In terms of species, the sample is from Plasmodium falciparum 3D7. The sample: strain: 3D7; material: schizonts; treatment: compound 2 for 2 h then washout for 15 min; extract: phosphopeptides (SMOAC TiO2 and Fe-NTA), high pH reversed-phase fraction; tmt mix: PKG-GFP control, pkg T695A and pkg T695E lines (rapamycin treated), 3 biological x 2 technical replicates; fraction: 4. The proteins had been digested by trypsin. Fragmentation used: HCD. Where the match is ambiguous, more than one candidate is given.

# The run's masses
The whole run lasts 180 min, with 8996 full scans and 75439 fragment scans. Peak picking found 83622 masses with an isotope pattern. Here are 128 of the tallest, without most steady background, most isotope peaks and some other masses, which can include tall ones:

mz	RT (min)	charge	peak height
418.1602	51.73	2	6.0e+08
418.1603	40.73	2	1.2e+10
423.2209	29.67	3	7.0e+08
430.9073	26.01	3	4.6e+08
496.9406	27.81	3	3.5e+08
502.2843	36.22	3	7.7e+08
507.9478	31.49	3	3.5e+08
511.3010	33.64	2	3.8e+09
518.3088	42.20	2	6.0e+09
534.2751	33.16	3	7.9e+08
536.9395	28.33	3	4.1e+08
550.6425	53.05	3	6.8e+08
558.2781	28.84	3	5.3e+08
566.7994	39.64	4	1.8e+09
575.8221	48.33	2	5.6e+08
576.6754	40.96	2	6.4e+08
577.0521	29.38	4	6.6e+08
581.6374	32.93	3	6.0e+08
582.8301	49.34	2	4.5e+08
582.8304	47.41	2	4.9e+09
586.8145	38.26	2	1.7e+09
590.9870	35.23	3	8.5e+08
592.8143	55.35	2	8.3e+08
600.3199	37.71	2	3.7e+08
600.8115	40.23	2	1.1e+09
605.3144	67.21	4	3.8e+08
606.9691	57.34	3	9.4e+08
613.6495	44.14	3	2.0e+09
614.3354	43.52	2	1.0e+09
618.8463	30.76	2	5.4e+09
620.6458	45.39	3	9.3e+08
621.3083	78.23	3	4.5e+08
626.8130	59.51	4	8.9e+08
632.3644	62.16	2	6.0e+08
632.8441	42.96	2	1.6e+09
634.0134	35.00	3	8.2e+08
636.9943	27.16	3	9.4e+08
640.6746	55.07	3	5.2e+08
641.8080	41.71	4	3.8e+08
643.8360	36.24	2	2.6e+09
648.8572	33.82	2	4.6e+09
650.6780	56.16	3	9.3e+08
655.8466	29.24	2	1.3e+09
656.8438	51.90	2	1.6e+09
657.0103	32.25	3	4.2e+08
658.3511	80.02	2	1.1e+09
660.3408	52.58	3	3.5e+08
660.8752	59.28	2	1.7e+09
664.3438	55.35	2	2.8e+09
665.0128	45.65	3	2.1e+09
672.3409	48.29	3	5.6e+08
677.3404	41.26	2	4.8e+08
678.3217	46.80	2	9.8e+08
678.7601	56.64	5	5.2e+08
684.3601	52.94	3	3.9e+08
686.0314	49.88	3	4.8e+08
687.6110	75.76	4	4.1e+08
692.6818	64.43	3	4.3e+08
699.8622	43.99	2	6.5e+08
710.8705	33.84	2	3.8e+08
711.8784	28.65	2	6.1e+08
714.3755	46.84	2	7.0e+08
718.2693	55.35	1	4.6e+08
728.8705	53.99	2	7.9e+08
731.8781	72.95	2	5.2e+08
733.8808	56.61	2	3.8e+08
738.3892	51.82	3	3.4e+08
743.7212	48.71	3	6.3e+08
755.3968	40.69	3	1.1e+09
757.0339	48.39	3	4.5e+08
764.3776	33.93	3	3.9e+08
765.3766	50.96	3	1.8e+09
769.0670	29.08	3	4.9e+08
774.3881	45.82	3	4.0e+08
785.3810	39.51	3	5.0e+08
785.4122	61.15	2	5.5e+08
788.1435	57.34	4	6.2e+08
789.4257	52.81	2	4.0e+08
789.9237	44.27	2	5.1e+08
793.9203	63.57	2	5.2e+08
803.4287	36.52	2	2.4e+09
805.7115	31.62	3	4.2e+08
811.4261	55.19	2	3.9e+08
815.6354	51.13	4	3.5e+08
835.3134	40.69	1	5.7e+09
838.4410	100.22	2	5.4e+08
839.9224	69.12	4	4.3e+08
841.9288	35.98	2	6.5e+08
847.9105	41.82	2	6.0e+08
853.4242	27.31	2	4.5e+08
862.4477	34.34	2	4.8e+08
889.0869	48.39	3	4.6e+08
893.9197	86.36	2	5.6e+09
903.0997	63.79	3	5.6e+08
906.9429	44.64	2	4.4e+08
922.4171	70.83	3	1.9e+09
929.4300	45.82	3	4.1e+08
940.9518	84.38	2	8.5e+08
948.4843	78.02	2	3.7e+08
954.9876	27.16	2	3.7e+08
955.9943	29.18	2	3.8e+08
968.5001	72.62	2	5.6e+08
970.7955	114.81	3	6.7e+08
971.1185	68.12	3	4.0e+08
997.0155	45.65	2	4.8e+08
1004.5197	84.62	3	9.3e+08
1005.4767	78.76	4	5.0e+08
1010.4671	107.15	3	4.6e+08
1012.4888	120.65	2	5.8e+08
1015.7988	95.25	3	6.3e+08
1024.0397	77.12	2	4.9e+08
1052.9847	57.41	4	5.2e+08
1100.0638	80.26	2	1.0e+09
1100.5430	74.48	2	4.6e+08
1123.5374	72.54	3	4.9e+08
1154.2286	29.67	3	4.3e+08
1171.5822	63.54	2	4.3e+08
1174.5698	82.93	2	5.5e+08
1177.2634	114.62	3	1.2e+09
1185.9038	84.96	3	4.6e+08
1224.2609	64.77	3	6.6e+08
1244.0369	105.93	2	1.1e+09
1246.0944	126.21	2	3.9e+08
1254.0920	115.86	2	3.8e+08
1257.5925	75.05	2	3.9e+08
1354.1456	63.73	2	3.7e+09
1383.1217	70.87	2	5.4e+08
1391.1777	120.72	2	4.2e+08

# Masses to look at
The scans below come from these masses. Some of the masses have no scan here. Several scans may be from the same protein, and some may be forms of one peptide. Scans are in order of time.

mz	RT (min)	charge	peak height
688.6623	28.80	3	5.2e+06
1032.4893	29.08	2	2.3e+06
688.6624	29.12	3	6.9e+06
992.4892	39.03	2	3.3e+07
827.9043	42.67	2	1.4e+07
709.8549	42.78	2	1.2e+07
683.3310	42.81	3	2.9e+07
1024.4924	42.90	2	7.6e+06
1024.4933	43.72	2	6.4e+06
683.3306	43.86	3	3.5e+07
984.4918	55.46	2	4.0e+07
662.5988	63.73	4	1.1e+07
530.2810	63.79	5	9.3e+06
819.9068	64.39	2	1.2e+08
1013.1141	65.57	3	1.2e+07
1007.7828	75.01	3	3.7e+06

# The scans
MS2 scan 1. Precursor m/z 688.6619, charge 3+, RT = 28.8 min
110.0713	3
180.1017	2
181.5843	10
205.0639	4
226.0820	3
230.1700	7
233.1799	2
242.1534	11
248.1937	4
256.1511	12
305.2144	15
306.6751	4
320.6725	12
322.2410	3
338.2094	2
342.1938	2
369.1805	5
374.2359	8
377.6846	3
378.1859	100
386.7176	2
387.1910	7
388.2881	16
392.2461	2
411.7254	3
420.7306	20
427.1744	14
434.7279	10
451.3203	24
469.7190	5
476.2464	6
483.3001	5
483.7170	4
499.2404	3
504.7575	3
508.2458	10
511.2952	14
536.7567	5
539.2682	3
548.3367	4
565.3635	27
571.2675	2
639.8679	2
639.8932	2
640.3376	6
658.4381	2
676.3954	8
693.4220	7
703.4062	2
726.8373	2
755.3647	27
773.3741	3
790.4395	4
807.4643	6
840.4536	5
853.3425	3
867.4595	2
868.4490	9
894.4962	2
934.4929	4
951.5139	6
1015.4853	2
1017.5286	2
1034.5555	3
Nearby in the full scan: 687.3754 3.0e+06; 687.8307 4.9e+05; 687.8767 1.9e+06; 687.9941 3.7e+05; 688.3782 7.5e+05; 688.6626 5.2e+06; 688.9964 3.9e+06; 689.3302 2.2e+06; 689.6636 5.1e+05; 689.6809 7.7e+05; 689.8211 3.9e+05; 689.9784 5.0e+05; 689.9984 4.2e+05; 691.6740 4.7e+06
Top candidate: (tmtpro)-S(ph)HEDIM(ox)GSNQNK(tmtpro)
Estimated confidence: almost certain
Protein: Protein DOP1 homolog PFC0245c (PFC0245c, O97239)
Peak assignments: 451.32 y1 | 565.36 y2 | 693.42 y3 | 807.46 y4 | 894.50 y5 | 951.51 y6 | 853.34 b4 | 427.17 b4^2+ | 483.72 b5^2+ | 548.34 y2-17 | 676.40 y3-17 | 790.44 y4-17 | 934.49 y6-17 | 1034.56 y7-64 | 511.30 b2-98 | 256.15 b2-98^2+ | 640.34 b3-98 | 320.67 b3-98^2+ | 755.36 b4-98 | 378.19 b4-98^2+ | 868.45 b5-98 | 434.73 b5-98^2+ | 1015.49 b6-98 | 508.25 b6-98^2+ | 536.76 b7-98^2+ | 205.06 int M(ox)G | 110.07 imm(H) | 305.21 tag ion

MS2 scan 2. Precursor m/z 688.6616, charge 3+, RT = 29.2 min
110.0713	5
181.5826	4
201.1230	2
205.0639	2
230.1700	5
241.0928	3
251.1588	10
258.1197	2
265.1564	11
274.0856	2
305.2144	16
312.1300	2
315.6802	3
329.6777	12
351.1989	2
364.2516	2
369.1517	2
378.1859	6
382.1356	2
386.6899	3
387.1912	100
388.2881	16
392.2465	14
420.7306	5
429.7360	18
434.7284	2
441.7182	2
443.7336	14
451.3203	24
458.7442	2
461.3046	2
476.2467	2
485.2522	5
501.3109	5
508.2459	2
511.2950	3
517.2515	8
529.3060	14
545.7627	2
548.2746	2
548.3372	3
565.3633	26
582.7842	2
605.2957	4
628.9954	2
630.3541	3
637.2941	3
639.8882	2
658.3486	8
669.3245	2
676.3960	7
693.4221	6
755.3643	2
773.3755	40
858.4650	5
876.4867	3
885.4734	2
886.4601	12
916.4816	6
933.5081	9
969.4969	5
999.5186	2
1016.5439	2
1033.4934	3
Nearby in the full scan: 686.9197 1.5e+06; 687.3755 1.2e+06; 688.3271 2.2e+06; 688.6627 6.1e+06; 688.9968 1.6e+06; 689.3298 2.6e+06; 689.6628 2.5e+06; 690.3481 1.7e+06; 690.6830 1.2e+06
Same precursor as scan 1 and at about the same time. A modification may sit on another residue here, which would move the fragments between the two sites. Recurring here: that scan's y1, y2 and y3.
Top candidate: (tmtpro)-SHEDIM(ox)GS(ph)NQNK(tmtpro)
Estimated confidence: almost certain
Protein: Protein DOP1 homolog PFC0245c (PFC0245c, O97239)
Peak assignments: 451.32 y1 | 565.36 y2 | 693.42 y3 | 392.25 b1 | 529.31 b2 | 265.16 b2^2+ | 658.35 b3 | 329.68 b3^2+ | 773.38 b4 | 387.19 b4^2+ | 886.46 b5 | 443.73 b5^2+ | 1033.49 b6 | 517.25 b6^2+ | 545.76 b7^2+ | 548.34 y2-17 | 676.40 y3-17 | 876.49 y5-98 | 933.51 y6-98 | 511.30 b2-18 | 755.36 b4-18 | 378.19 b4-18^2+ | 434.73 b5-18^2+ | 969.50 b6-64 | 508.25 b6-18^2+ | 637.29 b9-98^2+ | 364.25 a1 | 501.31 a2 | 630.35 a3 | 858.47 a5 | 205.06 int M(ox)G | 382.14 int HED | 110.07 imm(H) | 305.21 tag ion

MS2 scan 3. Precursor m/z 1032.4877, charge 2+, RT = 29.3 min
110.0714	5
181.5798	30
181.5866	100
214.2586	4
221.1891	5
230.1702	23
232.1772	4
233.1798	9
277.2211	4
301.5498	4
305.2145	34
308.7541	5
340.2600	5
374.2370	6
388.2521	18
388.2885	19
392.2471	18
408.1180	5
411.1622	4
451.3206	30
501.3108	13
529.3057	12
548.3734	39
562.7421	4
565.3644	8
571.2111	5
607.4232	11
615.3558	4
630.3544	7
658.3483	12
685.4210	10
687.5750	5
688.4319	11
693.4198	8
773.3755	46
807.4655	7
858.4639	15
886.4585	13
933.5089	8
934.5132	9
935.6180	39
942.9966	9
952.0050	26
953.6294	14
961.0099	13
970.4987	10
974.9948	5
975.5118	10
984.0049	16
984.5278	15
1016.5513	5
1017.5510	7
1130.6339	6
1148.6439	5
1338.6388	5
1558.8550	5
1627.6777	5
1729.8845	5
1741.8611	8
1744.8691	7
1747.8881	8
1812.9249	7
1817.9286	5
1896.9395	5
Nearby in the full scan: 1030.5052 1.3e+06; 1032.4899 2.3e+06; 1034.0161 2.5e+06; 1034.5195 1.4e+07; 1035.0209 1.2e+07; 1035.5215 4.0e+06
The same neutral mass as scan 2, in a different charge state and at about the same time. Shared peaks include that scan's b1, b2, b3, b4, b5, y1, y2 and y3.
Top candidate: (tmtpro)-SHEDIM(ox)GS(ph)NQNK(tmtpro)
Estimated confidence: almost certain
Protein: Protein DOP1 homolog PFC0245c (PFC0245c, O97239)
Peak assignments: 451.32 y1 | 565.36 y2 | 693.42 y3 | 807.47 y4 | 392.25 b1 | 529.31 b2 | 658.35 b3 | 773.38 b4 | 886.46 b5 | 933.51 y6-98 | 501.31 a2 | 630.35 a3 | 858.46 a5 | 110.07 imm(H) | 305.21 tag ion | 934.51 y6-98 isotope

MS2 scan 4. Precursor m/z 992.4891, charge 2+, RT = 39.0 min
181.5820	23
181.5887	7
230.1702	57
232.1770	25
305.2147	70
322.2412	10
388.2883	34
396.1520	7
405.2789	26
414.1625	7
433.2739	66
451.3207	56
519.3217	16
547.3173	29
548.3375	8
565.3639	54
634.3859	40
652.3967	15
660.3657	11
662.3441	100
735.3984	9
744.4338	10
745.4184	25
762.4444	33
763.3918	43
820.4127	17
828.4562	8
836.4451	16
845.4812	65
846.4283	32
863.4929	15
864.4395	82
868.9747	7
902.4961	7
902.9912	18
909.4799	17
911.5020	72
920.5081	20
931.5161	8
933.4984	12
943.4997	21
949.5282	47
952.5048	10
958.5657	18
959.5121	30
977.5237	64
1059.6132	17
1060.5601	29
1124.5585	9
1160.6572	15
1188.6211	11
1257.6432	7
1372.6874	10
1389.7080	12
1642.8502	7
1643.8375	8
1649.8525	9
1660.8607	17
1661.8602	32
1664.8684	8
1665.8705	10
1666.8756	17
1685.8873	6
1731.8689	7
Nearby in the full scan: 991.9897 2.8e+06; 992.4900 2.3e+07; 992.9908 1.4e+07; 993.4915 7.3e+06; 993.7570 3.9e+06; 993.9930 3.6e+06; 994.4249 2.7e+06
Top candidate: (tmtpro)-QNDTTIM(ox)QS(ph)NK(tmtpro)
Estimated confidence: almost certain
Protein: Protein DOP1 homolog PFC0245c (PFC0245c, O97239)
Peak assignments: 451.32 y1 | 565.36 y2 | 433.27 b1 | 547.32 b2 | 662.34 b3 | 763.39 b4 | 864.44 b5 | 977.52 b6 | 1124.56 b7 | 548.34 y2-17 | 634.39 y3-98 | 762.44 y4-98 | 909.48 y5-98 | 846.43 b5-18 | 959.51 b6-18 | 1060.56 b7-64 | 1188.62 b8-64 | 405.28 a1 | 519.32 a2 | 735.40 a4 | 836.45 a5 | 949.53 a6 | 943.50 prec-98^2+ | 305.21 tag ion

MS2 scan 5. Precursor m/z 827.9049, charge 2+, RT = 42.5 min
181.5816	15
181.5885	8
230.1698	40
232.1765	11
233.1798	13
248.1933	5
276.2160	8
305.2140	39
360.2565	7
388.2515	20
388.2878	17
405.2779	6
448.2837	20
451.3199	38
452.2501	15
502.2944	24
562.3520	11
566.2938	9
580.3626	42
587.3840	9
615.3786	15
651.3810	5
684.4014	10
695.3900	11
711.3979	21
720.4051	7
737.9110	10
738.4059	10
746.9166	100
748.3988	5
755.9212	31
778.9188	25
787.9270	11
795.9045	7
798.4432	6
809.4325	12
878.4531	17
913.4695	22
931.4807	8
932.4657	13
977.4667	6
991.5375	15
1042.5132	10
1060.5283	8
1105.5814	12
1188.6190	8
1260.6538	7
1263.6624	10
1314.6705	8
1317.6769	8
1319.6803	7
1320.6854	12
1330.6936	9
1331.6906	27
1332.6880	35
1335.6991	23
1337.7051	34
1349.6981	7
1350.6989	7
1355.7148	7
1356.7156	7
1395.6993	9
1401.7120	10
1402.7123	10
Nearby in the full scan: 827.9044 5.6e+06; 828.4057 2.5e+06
Top candidate: (tmtpro)-M(ox)NLS(ph)NDEK(tmtpro)
Estimated confidence: almost certain
Protein: Protein DOP1 homolog PFC0245c (PFC0245c, O97239)
Peak assignments: 451.32 y1 | 580.36 y2 | 695.39 y3 | 809.43 y4 | 452.25 b1 | 566.29 b2 | 562.35 y2-18 | 878.45 y5-98 | 991.54 y6-98 | 1105.58 y7-98 | 502.29 b2-64 | 615.38 b3-64 | 748.40 b4-98 | 977.47 b6-98 | 651.38 a3 | 778.92 prec-98^2+ | 795.90 prec-64^2+ | 305.21 tag ion

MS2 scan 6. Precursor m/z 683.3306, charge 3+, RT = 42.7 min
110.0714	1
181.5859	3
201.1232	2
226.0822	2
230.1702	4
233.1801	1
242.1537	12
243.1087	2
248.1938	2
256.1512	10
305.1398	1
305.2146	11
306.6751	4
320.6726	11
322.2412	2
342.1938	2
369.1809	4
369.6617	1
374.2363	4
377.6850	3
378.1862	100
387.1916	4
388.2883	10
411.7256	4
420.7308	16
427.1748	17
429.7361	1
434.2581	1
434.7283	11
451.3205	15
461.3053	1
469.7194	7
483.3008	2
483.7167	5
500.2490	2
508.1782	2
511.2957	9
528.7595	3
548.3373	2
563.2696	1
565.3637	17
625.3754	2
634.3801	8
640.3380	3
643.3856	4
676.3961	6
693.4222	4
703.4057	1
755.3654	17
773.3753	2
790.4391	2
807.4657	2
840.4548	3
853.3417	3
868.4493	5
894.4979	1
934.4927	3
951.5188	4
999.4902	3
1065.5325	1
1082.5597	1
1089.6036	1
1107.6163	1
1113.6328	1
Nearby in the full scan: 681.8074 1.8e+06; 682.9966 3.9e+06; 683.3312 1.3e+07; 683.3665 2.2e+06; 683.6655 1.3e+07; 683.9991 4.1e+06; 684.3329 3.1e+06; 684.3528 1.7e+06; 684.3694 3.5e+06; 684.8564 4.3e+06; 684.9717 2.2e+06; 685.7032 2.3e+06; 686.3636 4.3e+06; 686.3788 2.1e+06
Against scan 3, this peptide measures about 15.99 Da lighter. Shared peaks include scan 3's y1, y2, y3 and y4.
Top candidate: (tmtpro)-S(ph)HEDIMGSNQNK(tmtpro)
Estimated confidence: almost certain
Protein: Protein DOP1 homolog PFC0245c (PFC0245c, O97239)
Peak assignments: 451.32 y1 | 565.36 y2 | 693.42 y3 | 807.47 y4 | 894.50 y5 | 951.52 y6 | 1082.56 y7 | 305.14 b2^2+ | 369.66 b3^2+ | 853.34 b4 | 427.17 b4^2+ | 483.72 b5^2+ | 548.34 y2-17 | 676.40 y3-17 | 790.44 y4-17 | 934.49 y6-17 | 1065.53 y7-17 | 511.30 b2-98 | 256.15 b2-98^2+ | 640.34 b3-98 | 320.67 b3-98^2+ | 755.37 b4-98 | 378.19 b4-98^2+ | 868.45 b5-98 | 434.73 b5-98^2+ | 999.49 b6-98 | 500.25 b6-98^2+ | 528.76 b7-98^2+ | 243.11 int NQ | 110.07 imm(H) | 305.21 tag ion

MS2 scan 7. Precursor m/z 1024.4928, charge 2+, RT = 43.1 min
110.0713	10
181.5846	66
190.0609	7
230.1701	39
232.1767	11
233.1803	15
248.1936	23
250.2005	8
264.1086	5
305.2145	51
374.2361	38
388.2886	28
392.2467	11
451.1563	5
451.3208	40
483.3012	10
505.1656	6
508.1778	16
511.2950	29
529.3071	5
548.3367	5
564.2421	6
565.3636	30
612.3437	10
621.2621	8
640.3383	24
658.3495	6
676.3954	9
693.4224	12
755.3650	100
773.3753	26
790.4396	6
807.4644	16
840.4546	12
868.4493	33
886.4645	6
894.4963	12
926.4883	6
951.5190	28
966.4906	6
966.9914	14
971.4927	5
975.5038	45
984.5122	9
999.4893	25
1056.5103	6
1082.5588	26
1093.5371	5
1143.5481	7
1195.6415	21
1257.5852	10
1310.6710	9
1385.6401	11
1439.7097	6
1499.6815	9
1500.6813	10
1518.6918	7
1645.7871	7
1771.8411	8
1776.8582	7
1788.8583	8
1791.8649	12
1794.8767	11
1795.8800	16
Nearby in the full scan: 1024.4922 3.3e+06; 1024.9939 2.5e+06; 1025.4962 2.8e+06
Same neutral mass as scan 6, at another charge and at about the same time. Recurring here: scan 6's y1, y2, y3, y4, y5, y6 and y7.
Top candidate: (tmtpro)-S(ph)HEDIMGSNQNK(tmtpro)
Estimated confidence: almost certain
Protein: Protein DOP1 homolog PFC0245c (PFC0245c, O97239)
Peak assignments: 451.32 y1 | 565.36 y2 | 693.42 y3 | 807.46 y4 | 894.50 y5 | 951.52 y6 | 1082.56 y7 | 1195.64 y8 | 1310.67 y9 | 1439.71 y10 | 621.26 b8^2+ | 548.34 y2-17 | 676.40 y3-17 | 790.44 y4-17 | 511.30 b2-98 | 640.34 b3-98 | 755.37 b4-98 | 868.45 b5-98 | 999.49 b6-98 | 1056.51 b7-98 | 1143.55 b8-98 | 1257.59 b9-98 | 1385.64 b10-98 | 1499.68 b11-98 | 975.50 prec-98^2+ | 110.07 imm(H) | 305.21 tag ion | 1500.68 b11-98 isotope

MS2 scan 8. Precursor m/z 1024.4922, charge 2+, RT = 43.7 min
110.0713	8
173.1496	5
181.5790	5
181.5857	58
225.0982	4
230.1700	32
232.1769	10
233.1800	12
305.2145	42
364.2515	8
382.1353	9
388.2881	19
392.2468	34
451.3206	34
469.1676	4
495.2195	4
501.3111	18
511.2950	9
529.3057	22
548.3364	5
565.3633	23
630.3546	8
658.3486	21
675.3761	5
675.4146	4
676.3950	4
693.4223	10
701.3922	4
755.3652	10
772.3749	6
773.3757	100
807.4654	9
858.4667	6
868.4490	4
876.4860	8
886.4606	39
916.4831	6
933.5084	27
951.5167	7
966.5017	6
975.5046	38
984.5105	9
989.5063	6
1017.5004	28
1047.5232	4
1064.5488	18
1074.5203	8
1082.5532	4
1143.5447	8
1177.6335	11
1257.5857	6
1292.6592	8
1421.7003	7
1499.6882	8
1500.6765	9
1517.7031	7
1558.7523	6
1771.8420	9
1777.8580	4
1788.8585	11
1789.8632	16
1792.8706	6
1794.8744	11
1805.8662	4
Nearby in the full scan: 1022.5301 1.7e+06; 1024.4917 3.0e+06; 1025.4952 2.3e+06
Same neutral mass as scan 6, in a different charge state. A modification may sit on another residue here, which would move the fragments between the two sites. Shared peaks include that scan's y1, y2, y3 and y4.
Top candidate: (tmtpro)-SHEDIMGS(ph)NQNK(tmtpro)
Estimated confidence: almost certain
Protein: Protein DOP1 homolog PFC0245c (PFC0245c, O97239)
Peak assignments: 451.32 y1 | 565.36 y2 | 693.42 y3 | 807.47 y4 | 392.25 b1 | 529.31 b2 | 658.35 b3 | 773.38 b4 | 886.46 b5 | 1017.50 b6 | 1074.52 b7 | 548.34 y2-17 | 675.41 y3-18 | 676.40 y3-17 | 876.49 y5-98 | 933.51 y6-98 | 1064.55 y7-98 | 1177.63 y8-98 | 1292.66 y9-98 | 1421.70 y10-98 | 1558.75 y11-98 | 511.30 b2-18 | 755.37 b4-18 | 868.45 b5-18 | 1143.54 b8-98 | 1257.59 b9-98 | 1499.69 b11-98 | 364.25 a1 | 501.31 a2 | 630.35 a3 | 858.47 a5 | 989.51 a6 | 975.50 prec-98^2+ | 382.14 int HED | 495.22 int HEDI | 110.07 imm(H) | 305.21 tag ion

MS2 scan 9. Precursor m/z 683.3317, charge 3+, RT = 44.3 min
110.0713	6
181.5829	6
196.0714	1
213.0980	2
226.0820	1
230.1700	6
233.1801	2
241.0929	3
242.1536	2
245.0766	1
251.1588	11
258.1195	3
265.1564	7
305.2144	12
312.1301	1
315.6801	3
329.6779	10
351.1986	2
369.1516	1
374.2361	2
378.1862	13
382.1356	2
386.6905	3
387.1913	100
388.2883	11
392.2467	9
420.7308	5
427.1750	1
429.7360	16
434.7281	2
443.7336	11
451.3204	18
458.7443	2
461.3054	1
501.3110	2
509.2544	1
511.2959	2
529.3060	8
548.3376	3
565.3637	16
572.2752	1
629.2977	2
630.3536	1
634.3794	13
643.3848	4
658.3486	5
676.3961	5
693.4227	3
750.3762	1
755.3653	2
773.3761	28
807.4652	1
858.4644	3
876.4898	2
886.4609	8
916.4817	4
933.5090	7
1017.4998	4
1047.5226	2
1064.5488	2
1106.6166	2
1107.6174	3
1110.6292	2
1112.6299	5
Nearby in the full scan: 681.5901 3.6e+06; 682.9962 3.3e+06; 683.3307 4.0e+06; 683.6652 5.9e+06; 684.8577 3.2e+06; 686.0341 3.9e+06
Same neutral mass as scan 7, in a different charge state. A modification may sit on another residue here, which would move the fragments between the two sites. Shared peaks include scan 7's y1, y2, y3 and y4.
Top candidate: (tmtpro)-SHEDIMGS(ph)NQNK(tmtpro)
Estimated confidence: almost certain
Protein: Protein DOP1 homolog PFC0245c (PFC0245c, O97239)
Peak assignments: 451.32 y1 | 565.36 y2 | 693.42 y3 | 807.47 y4 | 392.25 b1 | 529.31 b2 | 265.16 b2^2+ | 658.35 b3 | 329.68 b3^2+ | 773.38 b4 | 387.19 b4^2+ | 886.46 b5 | 443.73 b5^2+ | 1017.50 b6 | 509.25 b6^2+ | 548.34 y2-17 | 676.40 y3-17 | 876.49 y5-98 | 933.51 y6-98 | 1064.55 y7-98 | 511.30 b2-18 | 755.37 b4-18 | 378.19 b4-18^2+ | 434.73 b5-18^2+ | 572.28 b8-98^2+ | 629.30 b9-98^2+ | 501.31 a2 | 630.35 a3 | 858.46 a5 | 245.08 int ED | 382.14 int HED | 110.07 imm(H) | 305.21 tag ion

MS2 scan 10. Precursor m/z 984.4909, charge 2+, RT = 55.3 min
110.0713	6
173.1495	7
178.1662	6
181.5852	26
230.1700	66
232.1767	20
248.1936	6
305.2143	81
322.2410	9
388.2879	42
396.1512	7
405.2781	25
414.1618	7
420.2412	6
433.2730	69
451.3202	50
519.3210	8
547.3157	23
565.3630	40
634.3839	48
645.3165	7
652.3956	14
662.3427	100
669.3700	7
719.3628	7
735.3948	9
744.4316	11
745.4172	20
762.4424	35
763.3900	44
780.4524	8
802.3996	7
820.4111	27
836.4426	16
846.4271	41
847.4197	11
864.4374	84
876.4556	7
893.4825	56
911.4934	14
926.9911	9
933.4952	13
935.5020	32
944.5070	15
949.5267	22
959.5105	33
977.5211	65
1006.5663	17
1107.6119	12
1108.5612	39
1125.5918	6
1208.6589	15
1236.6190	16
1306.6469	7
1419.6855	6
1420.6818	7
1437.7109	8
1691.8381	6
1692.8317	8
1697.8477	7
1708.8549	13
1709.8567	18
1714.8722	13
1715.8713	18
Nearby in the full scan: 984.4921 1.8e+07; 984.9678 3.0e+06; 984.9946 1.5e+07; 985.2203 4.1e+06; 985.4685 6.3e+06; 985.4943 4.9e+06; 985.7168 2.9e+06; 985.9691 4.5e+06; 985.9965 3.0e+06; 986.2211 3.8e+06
Relative to scan 4, the neutral mass is about 16.00 Da lighter. The peaks in common include that scan's b1, b2, b3, b4, b5, b6, y1 and y2. Shifted by that mass: scan 4's b7 to 1108.56.
Top candidate: (tmtpro)-QNDTTIMQS(ph)NK(tmtpro)
Estimated confidence: almost certain
Protein: Protein DOP1 homolog PFC0245c (PFC0245c, O97239)
Peak assignments: 451.32 y1 | 565.36 y2 | 1306.65 y8 | 433.27 b1 | 547.32 b2 | 662.34 b3 | 763.39 b4 | 864.44 b5 | 977.52 b6 | 1108.56 b7 | 1236.62 b8 | 634.38 y3-98 | 762.44 y4-98 | 893.48 y5-98 | 1006.57 y6-98 | 1107.61 y7-98 | 1208.66 y8-98 | 719.36 y10-98^2+ | 645.32 b3-17 | 846.43 b5-18 | 959.51 b6-18 | 1419.69 b10-98 | 405.28 a1 | 519.32 a2 | 735.39 a4 | 836.44 a5 | 949.53 a6 | 935.50 prec-98^2+ | 305.21 tag ion | 1420.68 b10-98 isotope

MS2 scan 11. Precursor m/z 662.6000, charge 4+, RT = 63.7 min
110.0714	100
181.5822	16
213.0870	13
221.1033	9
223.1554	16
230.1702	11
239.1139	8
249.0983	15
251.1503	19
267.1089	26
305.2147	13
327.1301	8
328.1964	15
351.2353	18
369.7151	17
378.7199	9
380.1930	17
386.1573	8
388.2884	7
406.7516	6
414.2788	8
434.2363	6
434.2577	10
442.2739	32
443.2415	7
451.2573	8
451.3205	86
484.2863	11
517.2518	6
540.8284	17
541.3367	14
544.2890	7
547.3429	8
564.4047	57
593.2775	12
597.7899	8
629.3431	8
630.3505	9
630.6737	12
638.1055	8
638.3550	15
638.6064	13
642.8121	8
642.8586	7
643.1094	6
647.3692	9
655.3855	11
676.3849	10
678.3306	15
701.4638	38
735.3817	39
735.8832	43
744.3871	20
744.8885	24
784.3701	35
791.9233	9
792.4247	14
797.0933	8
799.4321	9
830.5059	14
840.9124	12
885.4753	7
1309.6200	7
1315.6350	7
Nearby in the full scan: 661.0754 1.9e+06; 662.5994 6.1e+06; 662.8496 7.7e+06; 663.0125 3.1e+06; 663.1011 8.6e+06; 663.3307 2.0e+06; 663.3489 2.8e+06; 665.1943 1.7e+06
Top candidate: (tmtpro)-ELERS(ph)GEVAPDIHEHIK(tmtpro)
Estimated confidence: almost certain
Protein: Survival motor neuron-like protein (PF3D7_0323500, O97304)
Peak assignments: 451.32 y1 | 564.40 y2 | 701.46 y3 | 351.24 y3^2+ | 830.51 y4 | 484.29 y5^2+ | 540.83 y6^2+ | 434.26 b1 | 547.34 b2 | 676.38 b3 | 593.28 b7^2+ | 642.81 b8^2+ | 678.33 b9^2+ | 784.37 b11^2+ | 840.91 b12^2+ | 406.75 y4-18^2+ | 638.36 y8-17^2+ | 451.26 b5-98^2+ | 544.29 b7-98^2+ | 629.34 b9-98^2+ | 735.38 b11-98^2+ | 791.92 b12-98^2+ | 638.11 prec-98^4+ | 213.09 int PD | 223.16 int IH-28 | 239.11 int HE-28 | 249.10 int HE-18 | 251.15 int IH | 267.11 int HE | 380.19 int IHE | 517.25 int IHEH | 110.07 imm(H) | 305.21 tag ion | 735.88 b11-98^2+ isotope | 792.42 b12-98^2+ isotope

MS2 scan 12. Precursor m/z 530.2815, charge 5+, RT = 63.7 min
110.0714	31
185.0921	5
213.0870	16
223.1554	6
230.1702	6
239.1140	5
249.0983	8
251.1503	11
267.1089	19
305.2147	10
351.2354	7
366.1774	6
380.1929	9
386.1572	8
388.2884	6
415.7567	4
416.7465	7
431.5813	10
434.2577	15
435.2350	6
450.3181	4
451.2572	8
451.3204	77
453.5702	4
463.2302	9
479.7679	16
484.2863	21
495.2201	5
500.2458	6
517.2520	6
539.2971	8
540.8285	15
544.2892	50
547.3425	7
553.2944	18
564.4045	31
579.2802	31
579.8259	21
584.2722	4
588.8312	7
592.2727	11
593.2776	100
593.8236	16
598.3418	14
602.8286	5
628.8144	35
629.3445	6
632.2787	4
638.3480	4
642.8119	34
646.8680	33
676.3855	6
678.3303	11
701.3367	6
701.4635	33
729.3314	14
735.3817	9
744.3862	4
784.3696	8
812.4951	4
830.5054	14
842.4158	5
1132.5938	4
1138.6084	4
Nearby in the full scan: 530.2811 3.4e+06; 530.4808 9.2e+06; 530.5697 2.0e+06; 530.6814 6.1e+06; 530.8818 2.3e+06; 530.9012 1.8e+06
The same neutral mass as scan 11, in a different charge state and at about the same time. Shared peaks include scan 11's b11^2+, y1, y2, y3, y3^2+, y4, y5^2+ and y6^2+.
Top candidate: (tmtpro)-ELERS(ph)GEVAPDIHEHIK(tmtpro)
Estimated confidence: almost certain
Protein: Survival motor neuron-like protein (PF3D7_0323500, O97304)
Peak assignments: 451.32 y1 | 564.40 y2 | 701.46 y3 | 351.24 y3^2+ | 830.51 y4 | 415.76 y4^2+ | 484.29 y5^2+ | 540.83 y6^2+ | 598.34 y7^2+ | 646.87 y8^2+ | 431.58 y8^3+ | 434.26 b1 | 547.34 b2 | 676.39 b3 | 416.75 b4^2+ | 500.25 b5^2+ | 593.28 b7^2+ | 642.81 b8^2+ | 678.33 b9^2+ | 784.37 b11^2+ | 812.50 y4-18 | 451.26 b5-98^2+ | 479.77 b6-98^2+ | 544.29 b7-98^2+ | 584.27 b7-18^2+ | 593.82 b8-98^2+ | 629.34 b9-98^2+ | 735.38 b11-98^2+ | 185.09 int PD-28 | 213.09 int PD | 223.16 int IH-28 | 239.11 int HE-28 | 249.10 int HE-18 | 251.15 int IH | 267.11 int HE | 366.18 int DIH | 380.19 int IHE | 463.23 int PDIH | 495.22 int DIHE | 517.25 int IHEH | 592.27 int PDIHE | 729.33 int PDIHEH | 110.07 imm(H) | 305.21 tag ion

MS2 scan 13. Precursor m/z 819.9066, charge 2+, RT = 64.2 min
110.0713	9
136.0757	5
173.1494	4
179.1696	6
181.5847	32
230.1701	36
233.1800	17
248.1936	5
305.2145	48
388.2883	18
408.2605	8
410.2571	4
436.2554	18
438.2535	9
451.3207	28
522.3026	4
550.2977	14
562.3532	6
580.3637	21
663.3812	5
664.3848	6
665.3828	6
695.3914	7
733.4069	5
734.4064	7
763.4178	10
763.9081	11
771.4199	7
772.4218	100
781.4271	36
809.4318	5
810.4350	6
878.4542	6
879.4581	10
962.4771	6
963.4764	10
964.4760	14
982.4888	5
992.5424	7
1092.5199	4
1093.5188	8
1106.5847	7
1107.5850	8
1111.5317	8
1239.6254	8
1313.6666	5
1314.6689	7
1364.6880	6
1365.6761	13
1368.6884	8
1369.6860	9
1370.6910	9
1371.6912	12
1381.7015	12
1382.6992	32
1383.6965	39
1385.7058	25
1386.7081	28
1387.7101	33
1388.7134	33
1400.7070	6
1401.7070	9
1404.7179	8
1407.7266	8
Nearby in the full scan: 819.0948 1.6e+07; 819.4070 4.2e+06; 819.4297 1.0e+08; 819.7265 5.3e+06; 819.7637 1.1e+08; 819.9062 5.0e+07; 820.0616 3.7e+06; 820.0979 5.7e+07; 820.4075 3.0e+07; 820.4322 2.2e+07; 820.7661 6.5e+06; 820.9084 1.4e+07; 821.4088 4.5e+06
Relative to scan 5, this peptide measures about 16.00 Da lighter. The peaks in common include that scan's y1, y2, y3 and y4. Moved by the same mass: scan 5's b1 to 436.26, b2 to 550.30.
Top candidate: (tmtpro)-MNLS(ph)NDEK(tmtpro)
Estimated confidence: highly likely
Protein: Protein DOP1 homolog PFC0245c (PFC0245c, O97239)
Peak assignments: 451.32 y1 | 580.36 y2 | 695.39 y3 | 809.43 y4 | 436.26 b1 | 550.30 b2 | 663.38 b3 | 562.35 y2-18 | 878.45 y5-98 | 408.26 a1 | 522.30 a2 | 305.21 tag ion

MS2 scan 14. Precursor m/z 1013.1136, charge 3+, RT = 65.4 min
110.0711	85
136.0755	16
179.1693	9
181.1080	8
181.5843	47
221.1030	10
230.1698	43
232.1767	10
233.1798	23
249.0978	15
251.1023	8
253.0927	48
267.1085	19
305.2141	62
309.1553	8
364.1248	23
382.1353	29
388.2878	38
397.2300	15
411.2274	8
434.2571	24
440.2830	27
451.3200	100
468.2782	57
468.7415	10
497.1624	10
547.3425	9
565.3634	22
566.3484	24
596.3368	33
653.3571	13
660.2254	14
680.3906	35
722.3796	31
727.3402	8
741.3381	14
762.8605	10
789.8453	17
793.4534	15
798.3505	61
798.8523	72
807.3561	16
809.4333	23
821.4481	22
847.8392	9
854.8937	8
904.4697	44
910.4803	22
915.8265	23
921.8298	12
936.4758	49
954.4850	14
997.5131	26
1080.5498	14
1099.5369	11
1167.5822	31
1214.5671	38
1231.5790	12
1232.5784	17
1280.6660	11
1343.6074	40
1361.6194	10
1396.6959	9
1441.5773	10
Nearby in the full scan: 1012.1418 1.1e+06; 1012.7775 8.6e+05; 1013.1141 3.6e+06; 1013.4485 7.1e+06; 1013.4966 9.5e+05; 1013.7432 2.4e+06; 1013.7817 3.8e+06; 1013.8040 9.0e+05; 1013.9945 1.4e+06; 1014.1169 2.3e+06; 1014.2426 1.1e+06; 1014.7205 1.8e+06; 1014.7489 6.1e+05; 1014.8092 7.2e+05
Top candidate: (tmtpro)-YQGS(ph)VDYDEHDISM(ox)STENDK(tmtpro)
Estimated confidence: almost certain
Protein: Protein DOP1 homolog PFC0245c (PFC0245c, O97239)
Peak assignments: 451.32 y1 | 566.35 y2 | 680.39 y3 | 809.43 y4 | 910.48 y5 | 997.51 y6 | 1231.58 y8 | 468.28 b1 | 596.34 b2 | 653.36 b3 | 1441.58 b9 | 1080.55 y7-64 | 1167.58 y8-64 | 1280.67 y9-64 | 722.38 b4-98 | 821.45 b5-98 | 936.48 b6-98 | 1099.54 b7-98 | 1214.57 b8-98 | 1343.61 b9-98 | 798.35 b11-98^2+ | 854.89 b12-98^2+ | 440.28 a1 | 249.10 int EH-18 | 253.09 int HD | 267.11 int EH | 364.12 int DEH-18 | 382.14 int DEH | 497.16 int DEHD | 110.07 imm(H) | 136.08 imm(Y) | 305.21 tag ion | 798.85 b11-98^2+ isotope | 1232.58 y8 isotope

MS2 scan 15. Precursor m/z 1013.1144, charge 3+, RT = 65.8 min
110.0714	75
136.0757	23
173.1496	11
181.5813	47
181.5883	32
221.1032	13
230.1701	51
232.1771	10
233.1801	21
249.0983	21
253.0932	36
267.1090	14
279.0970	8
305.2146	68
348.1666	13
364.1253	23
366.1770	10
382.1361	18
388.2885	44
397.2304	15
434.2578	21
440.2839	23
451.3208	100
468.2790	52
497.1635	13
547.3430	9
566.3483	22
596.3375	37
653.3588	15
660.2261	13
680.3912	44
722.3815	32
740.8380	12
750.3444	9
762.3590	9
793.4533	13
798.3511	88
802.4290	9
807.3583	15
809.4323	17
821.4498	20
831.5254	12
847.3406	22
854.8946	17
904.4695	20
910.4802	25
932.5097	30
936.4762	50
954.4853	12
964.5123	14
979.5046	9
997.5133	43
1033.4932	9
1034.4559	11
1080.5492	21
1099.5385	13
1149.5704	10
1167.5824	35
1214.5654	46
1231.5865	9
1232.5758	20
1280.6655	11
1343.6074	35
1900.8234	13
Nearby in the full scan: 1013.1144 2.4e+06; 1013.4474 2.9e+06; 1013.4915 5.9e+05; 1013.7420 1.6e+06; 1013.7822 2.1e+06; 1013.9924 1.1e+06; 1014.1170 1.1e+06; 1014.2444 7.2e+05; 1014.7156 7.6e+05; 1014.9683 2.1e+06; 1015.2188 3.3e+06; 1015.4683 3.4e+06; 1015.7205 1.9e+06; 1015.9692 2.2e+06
Same precursor as scan 14 and at about the same time. Shared peaks include that scan's b3, y1, y2, y3, y4, y5, y6 and y8.
Top candidate: (tmtpro)-YQGS(ph)VDYDEHDISM(ox)STENDK(tmtpro)
Estimated confidence: almost certain
Protein: Protein DOP1 homolog PFC0245c (PFC0245c, O97239)
Peak assignments: 451.32 y1 | 566.35 y2 | 680.39 y3 | 809.43 y4 | 910.48 y5 | 997.51 y6 | 1231.59 y8 | 468.28 b1 | 596.34 b2 | 653.36 b3 | 1034.46 b6 | 847.34 b11^2+ | 979.50 y6-18 | 1080.55 y7-64 | 1167.58 y8-64 | 1280.67 y9-64 | 722.38 b4-98 | 821.45 b5-98 | 936.48 b6-98 | 1099.54 b7-98 | 1214.57 b8-98 | 1343.61 b9-98 | 740.84 b10-98^2+ | 798.35 b11-98^2+ | 854.89 b12-98^2+ | 440.28 a1 | 249.10 int EH-18 | 253.09 int HD | 267.11 int EH | 279.10 int DY | 364.13 int DEH-18 | 366.18 int HDI | 382.14 int DEH | 497.16 int DEHD | 110.07 imm(H) | 136.08 imm(Y) | 305.21 tag ion

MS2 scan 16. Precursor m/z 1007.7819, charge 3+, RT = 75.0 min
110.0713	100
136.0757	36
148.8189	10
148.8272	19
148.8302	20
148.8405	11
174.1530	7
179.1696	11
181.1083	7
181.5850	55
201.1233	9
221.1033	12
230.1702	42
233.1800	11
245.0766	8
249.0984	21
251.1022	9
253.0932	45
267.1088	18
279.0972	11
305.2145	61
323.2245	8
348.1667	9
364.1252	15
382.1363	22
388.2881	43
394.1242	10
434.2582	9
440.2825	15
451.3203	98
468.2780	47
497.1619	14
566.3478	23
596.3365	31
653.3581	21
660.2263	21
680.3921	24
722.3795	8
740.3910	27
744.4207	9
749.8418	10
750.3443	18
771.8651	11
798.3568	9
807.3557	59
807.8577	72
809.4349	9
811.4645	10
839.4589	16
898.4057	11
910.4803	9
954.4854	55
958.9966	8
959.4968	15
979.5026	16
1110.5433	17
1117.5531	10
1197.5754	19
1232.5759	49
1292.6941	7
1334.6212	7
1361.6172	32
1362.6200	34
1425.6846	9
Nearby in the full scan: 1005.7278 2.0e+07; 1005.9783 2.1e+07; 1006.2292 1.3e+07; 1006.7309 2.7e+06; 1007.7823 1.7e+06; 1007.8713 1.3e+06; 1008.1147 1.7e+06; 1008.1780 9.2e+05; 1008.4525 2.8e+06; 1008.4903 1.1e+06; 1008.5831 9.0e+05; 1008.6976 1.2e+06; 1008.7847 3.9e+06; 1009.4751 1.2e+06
Compared with scan 14, this peptide measures about 16.00 Da lighter. Shared peaks include scan 14's b1, b2, b3, y1, y2, y3, y4 and y5.
Top candidate: (tmtpro)-YQGSVDYDEHDISMS(ph)TENDK(tmtpro)
Estimated confidence: highly likely
Could also be: (tmtpro)-YQGSVDYDEHDISMST(ph)ENDK(tmtpro) (less likely)
Protein: Protein DOP1 homolog PFC0245c (PFC0245c, O97239)
Peak assignments (best match): 451.32 y1 | 566.35 y2 | 680.39 y3 | 809.43 y4 | 910.48 y5 | 468.28 b1 | 596.34 b2 | 653.36 b3 | 740.39 b4 | 839.46 b5 | 954.49 b6 | 1117.55 b7 | 1232.58 b8 | 1361.62 b9 | 749.84 b10^2+ | 807.36 b11^2+ | 979.50 y6-98 | 1110.54 y7-98 | 1197.58 y8-98 | 1425.68 y10-98 | 722.38 b4-18 | 798.36 b11-18^2+ | 898.41 b13-18^2+ | 440.28 a1 | 811.46 a5 | 201.12 int IS | 245.08 int DE | 249.10 int EH-18 | 251.10 int DY-28 | 253.09 int HD | 267.11 int EH | 279.10 int DY | 364.13 int DEH-18 | 382.14 int DEH | 394.12 int DYD | 497.16 int DEHD | 110.07 imm(H) | 136.08 imm(Y) | 305.21 tag ion | 807.86 b11^2+ isotope | 1362.62 b9 isotope

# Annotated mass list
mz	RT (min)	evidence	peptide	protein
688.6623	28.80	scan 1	(tmtpro)-S(ph)HEDIM(ox)GSNQNK(tmtpro)	PFC0245c
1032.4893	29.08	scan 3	(tmtpro)-SHEDIM(ox)GS(ph)NQNK(tmtpro)	PFC0245c
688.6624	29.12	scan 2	(tmtpro)-SHEDIM(ox)GS(ph)NQNK(tmtpro)	PFC0245c
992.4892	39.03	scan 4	(tmtpro)-QNDTTIM(ox)QS(ph)NK(tmtpro)	PFC0245c
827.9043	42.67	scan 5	(tmtpro)-M(ox)NLS(ph)NDEK(tmtpro)	PFC0245c
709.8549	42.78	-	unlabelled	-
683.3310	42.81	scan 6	(tmtpro)-S(ph)HEDIMGSNQNK(tmtpro)	PFC0245c
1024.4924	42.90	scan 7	(tmtpro)-S(ph)HEDIMGSNQNK(tmtpro)	PFC0245c
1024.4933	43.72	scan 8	(tmtpro)-SHEDIMGS(ph)NQNK(tmtpro)	PFC0245c
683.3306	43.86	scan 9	(tmtpro)-SHEDIMGS(ph)NQNK(tmtpro)	PFC0245c
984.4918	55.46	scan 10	(tmtpro)-QNDTTIMQS(ph)NK(tmtpro)	PFC0245c
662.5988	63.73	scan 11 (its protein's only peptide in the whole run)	(tmtpro)-ELERS(ph)GEVAPDIHEHIK(tmtpro)	Survival motor neuron-like protein (O97304) (rests on one peptide)
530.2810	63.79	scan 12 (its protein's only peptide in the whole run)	(tmtpro)-ELERS(ph)GEVAPDIHEHIK(tmtpro)	Survival motor neuron-like protein (O97304) (rests on one peptide)
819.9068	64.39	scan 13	(tmtpro)-MNLS(ph)NDEK(tmtpro)	PFC0245c
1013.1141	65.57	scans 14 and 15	(tmtpro)-YQGS(ph)VDYDEHDISM(ox)STENDK(tmtpro)	PFC0245c
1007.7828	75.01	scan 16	(tmtpro)-YQGSVDYDEHDISMS(ph)TENDK(tmtpro) (site uncertain)	PFC0245c

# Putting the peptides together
- Scans 1, 2, 3, 4, 5, 6, 7, 8, 9, 10, 13, 14, 15 and 16: 4 peptides of Protein DOP1 homolog PFC0245c (PFC0245c, O97239). These scans cover residues 336-346, 406-425 and 492-511 of its 3933 residues.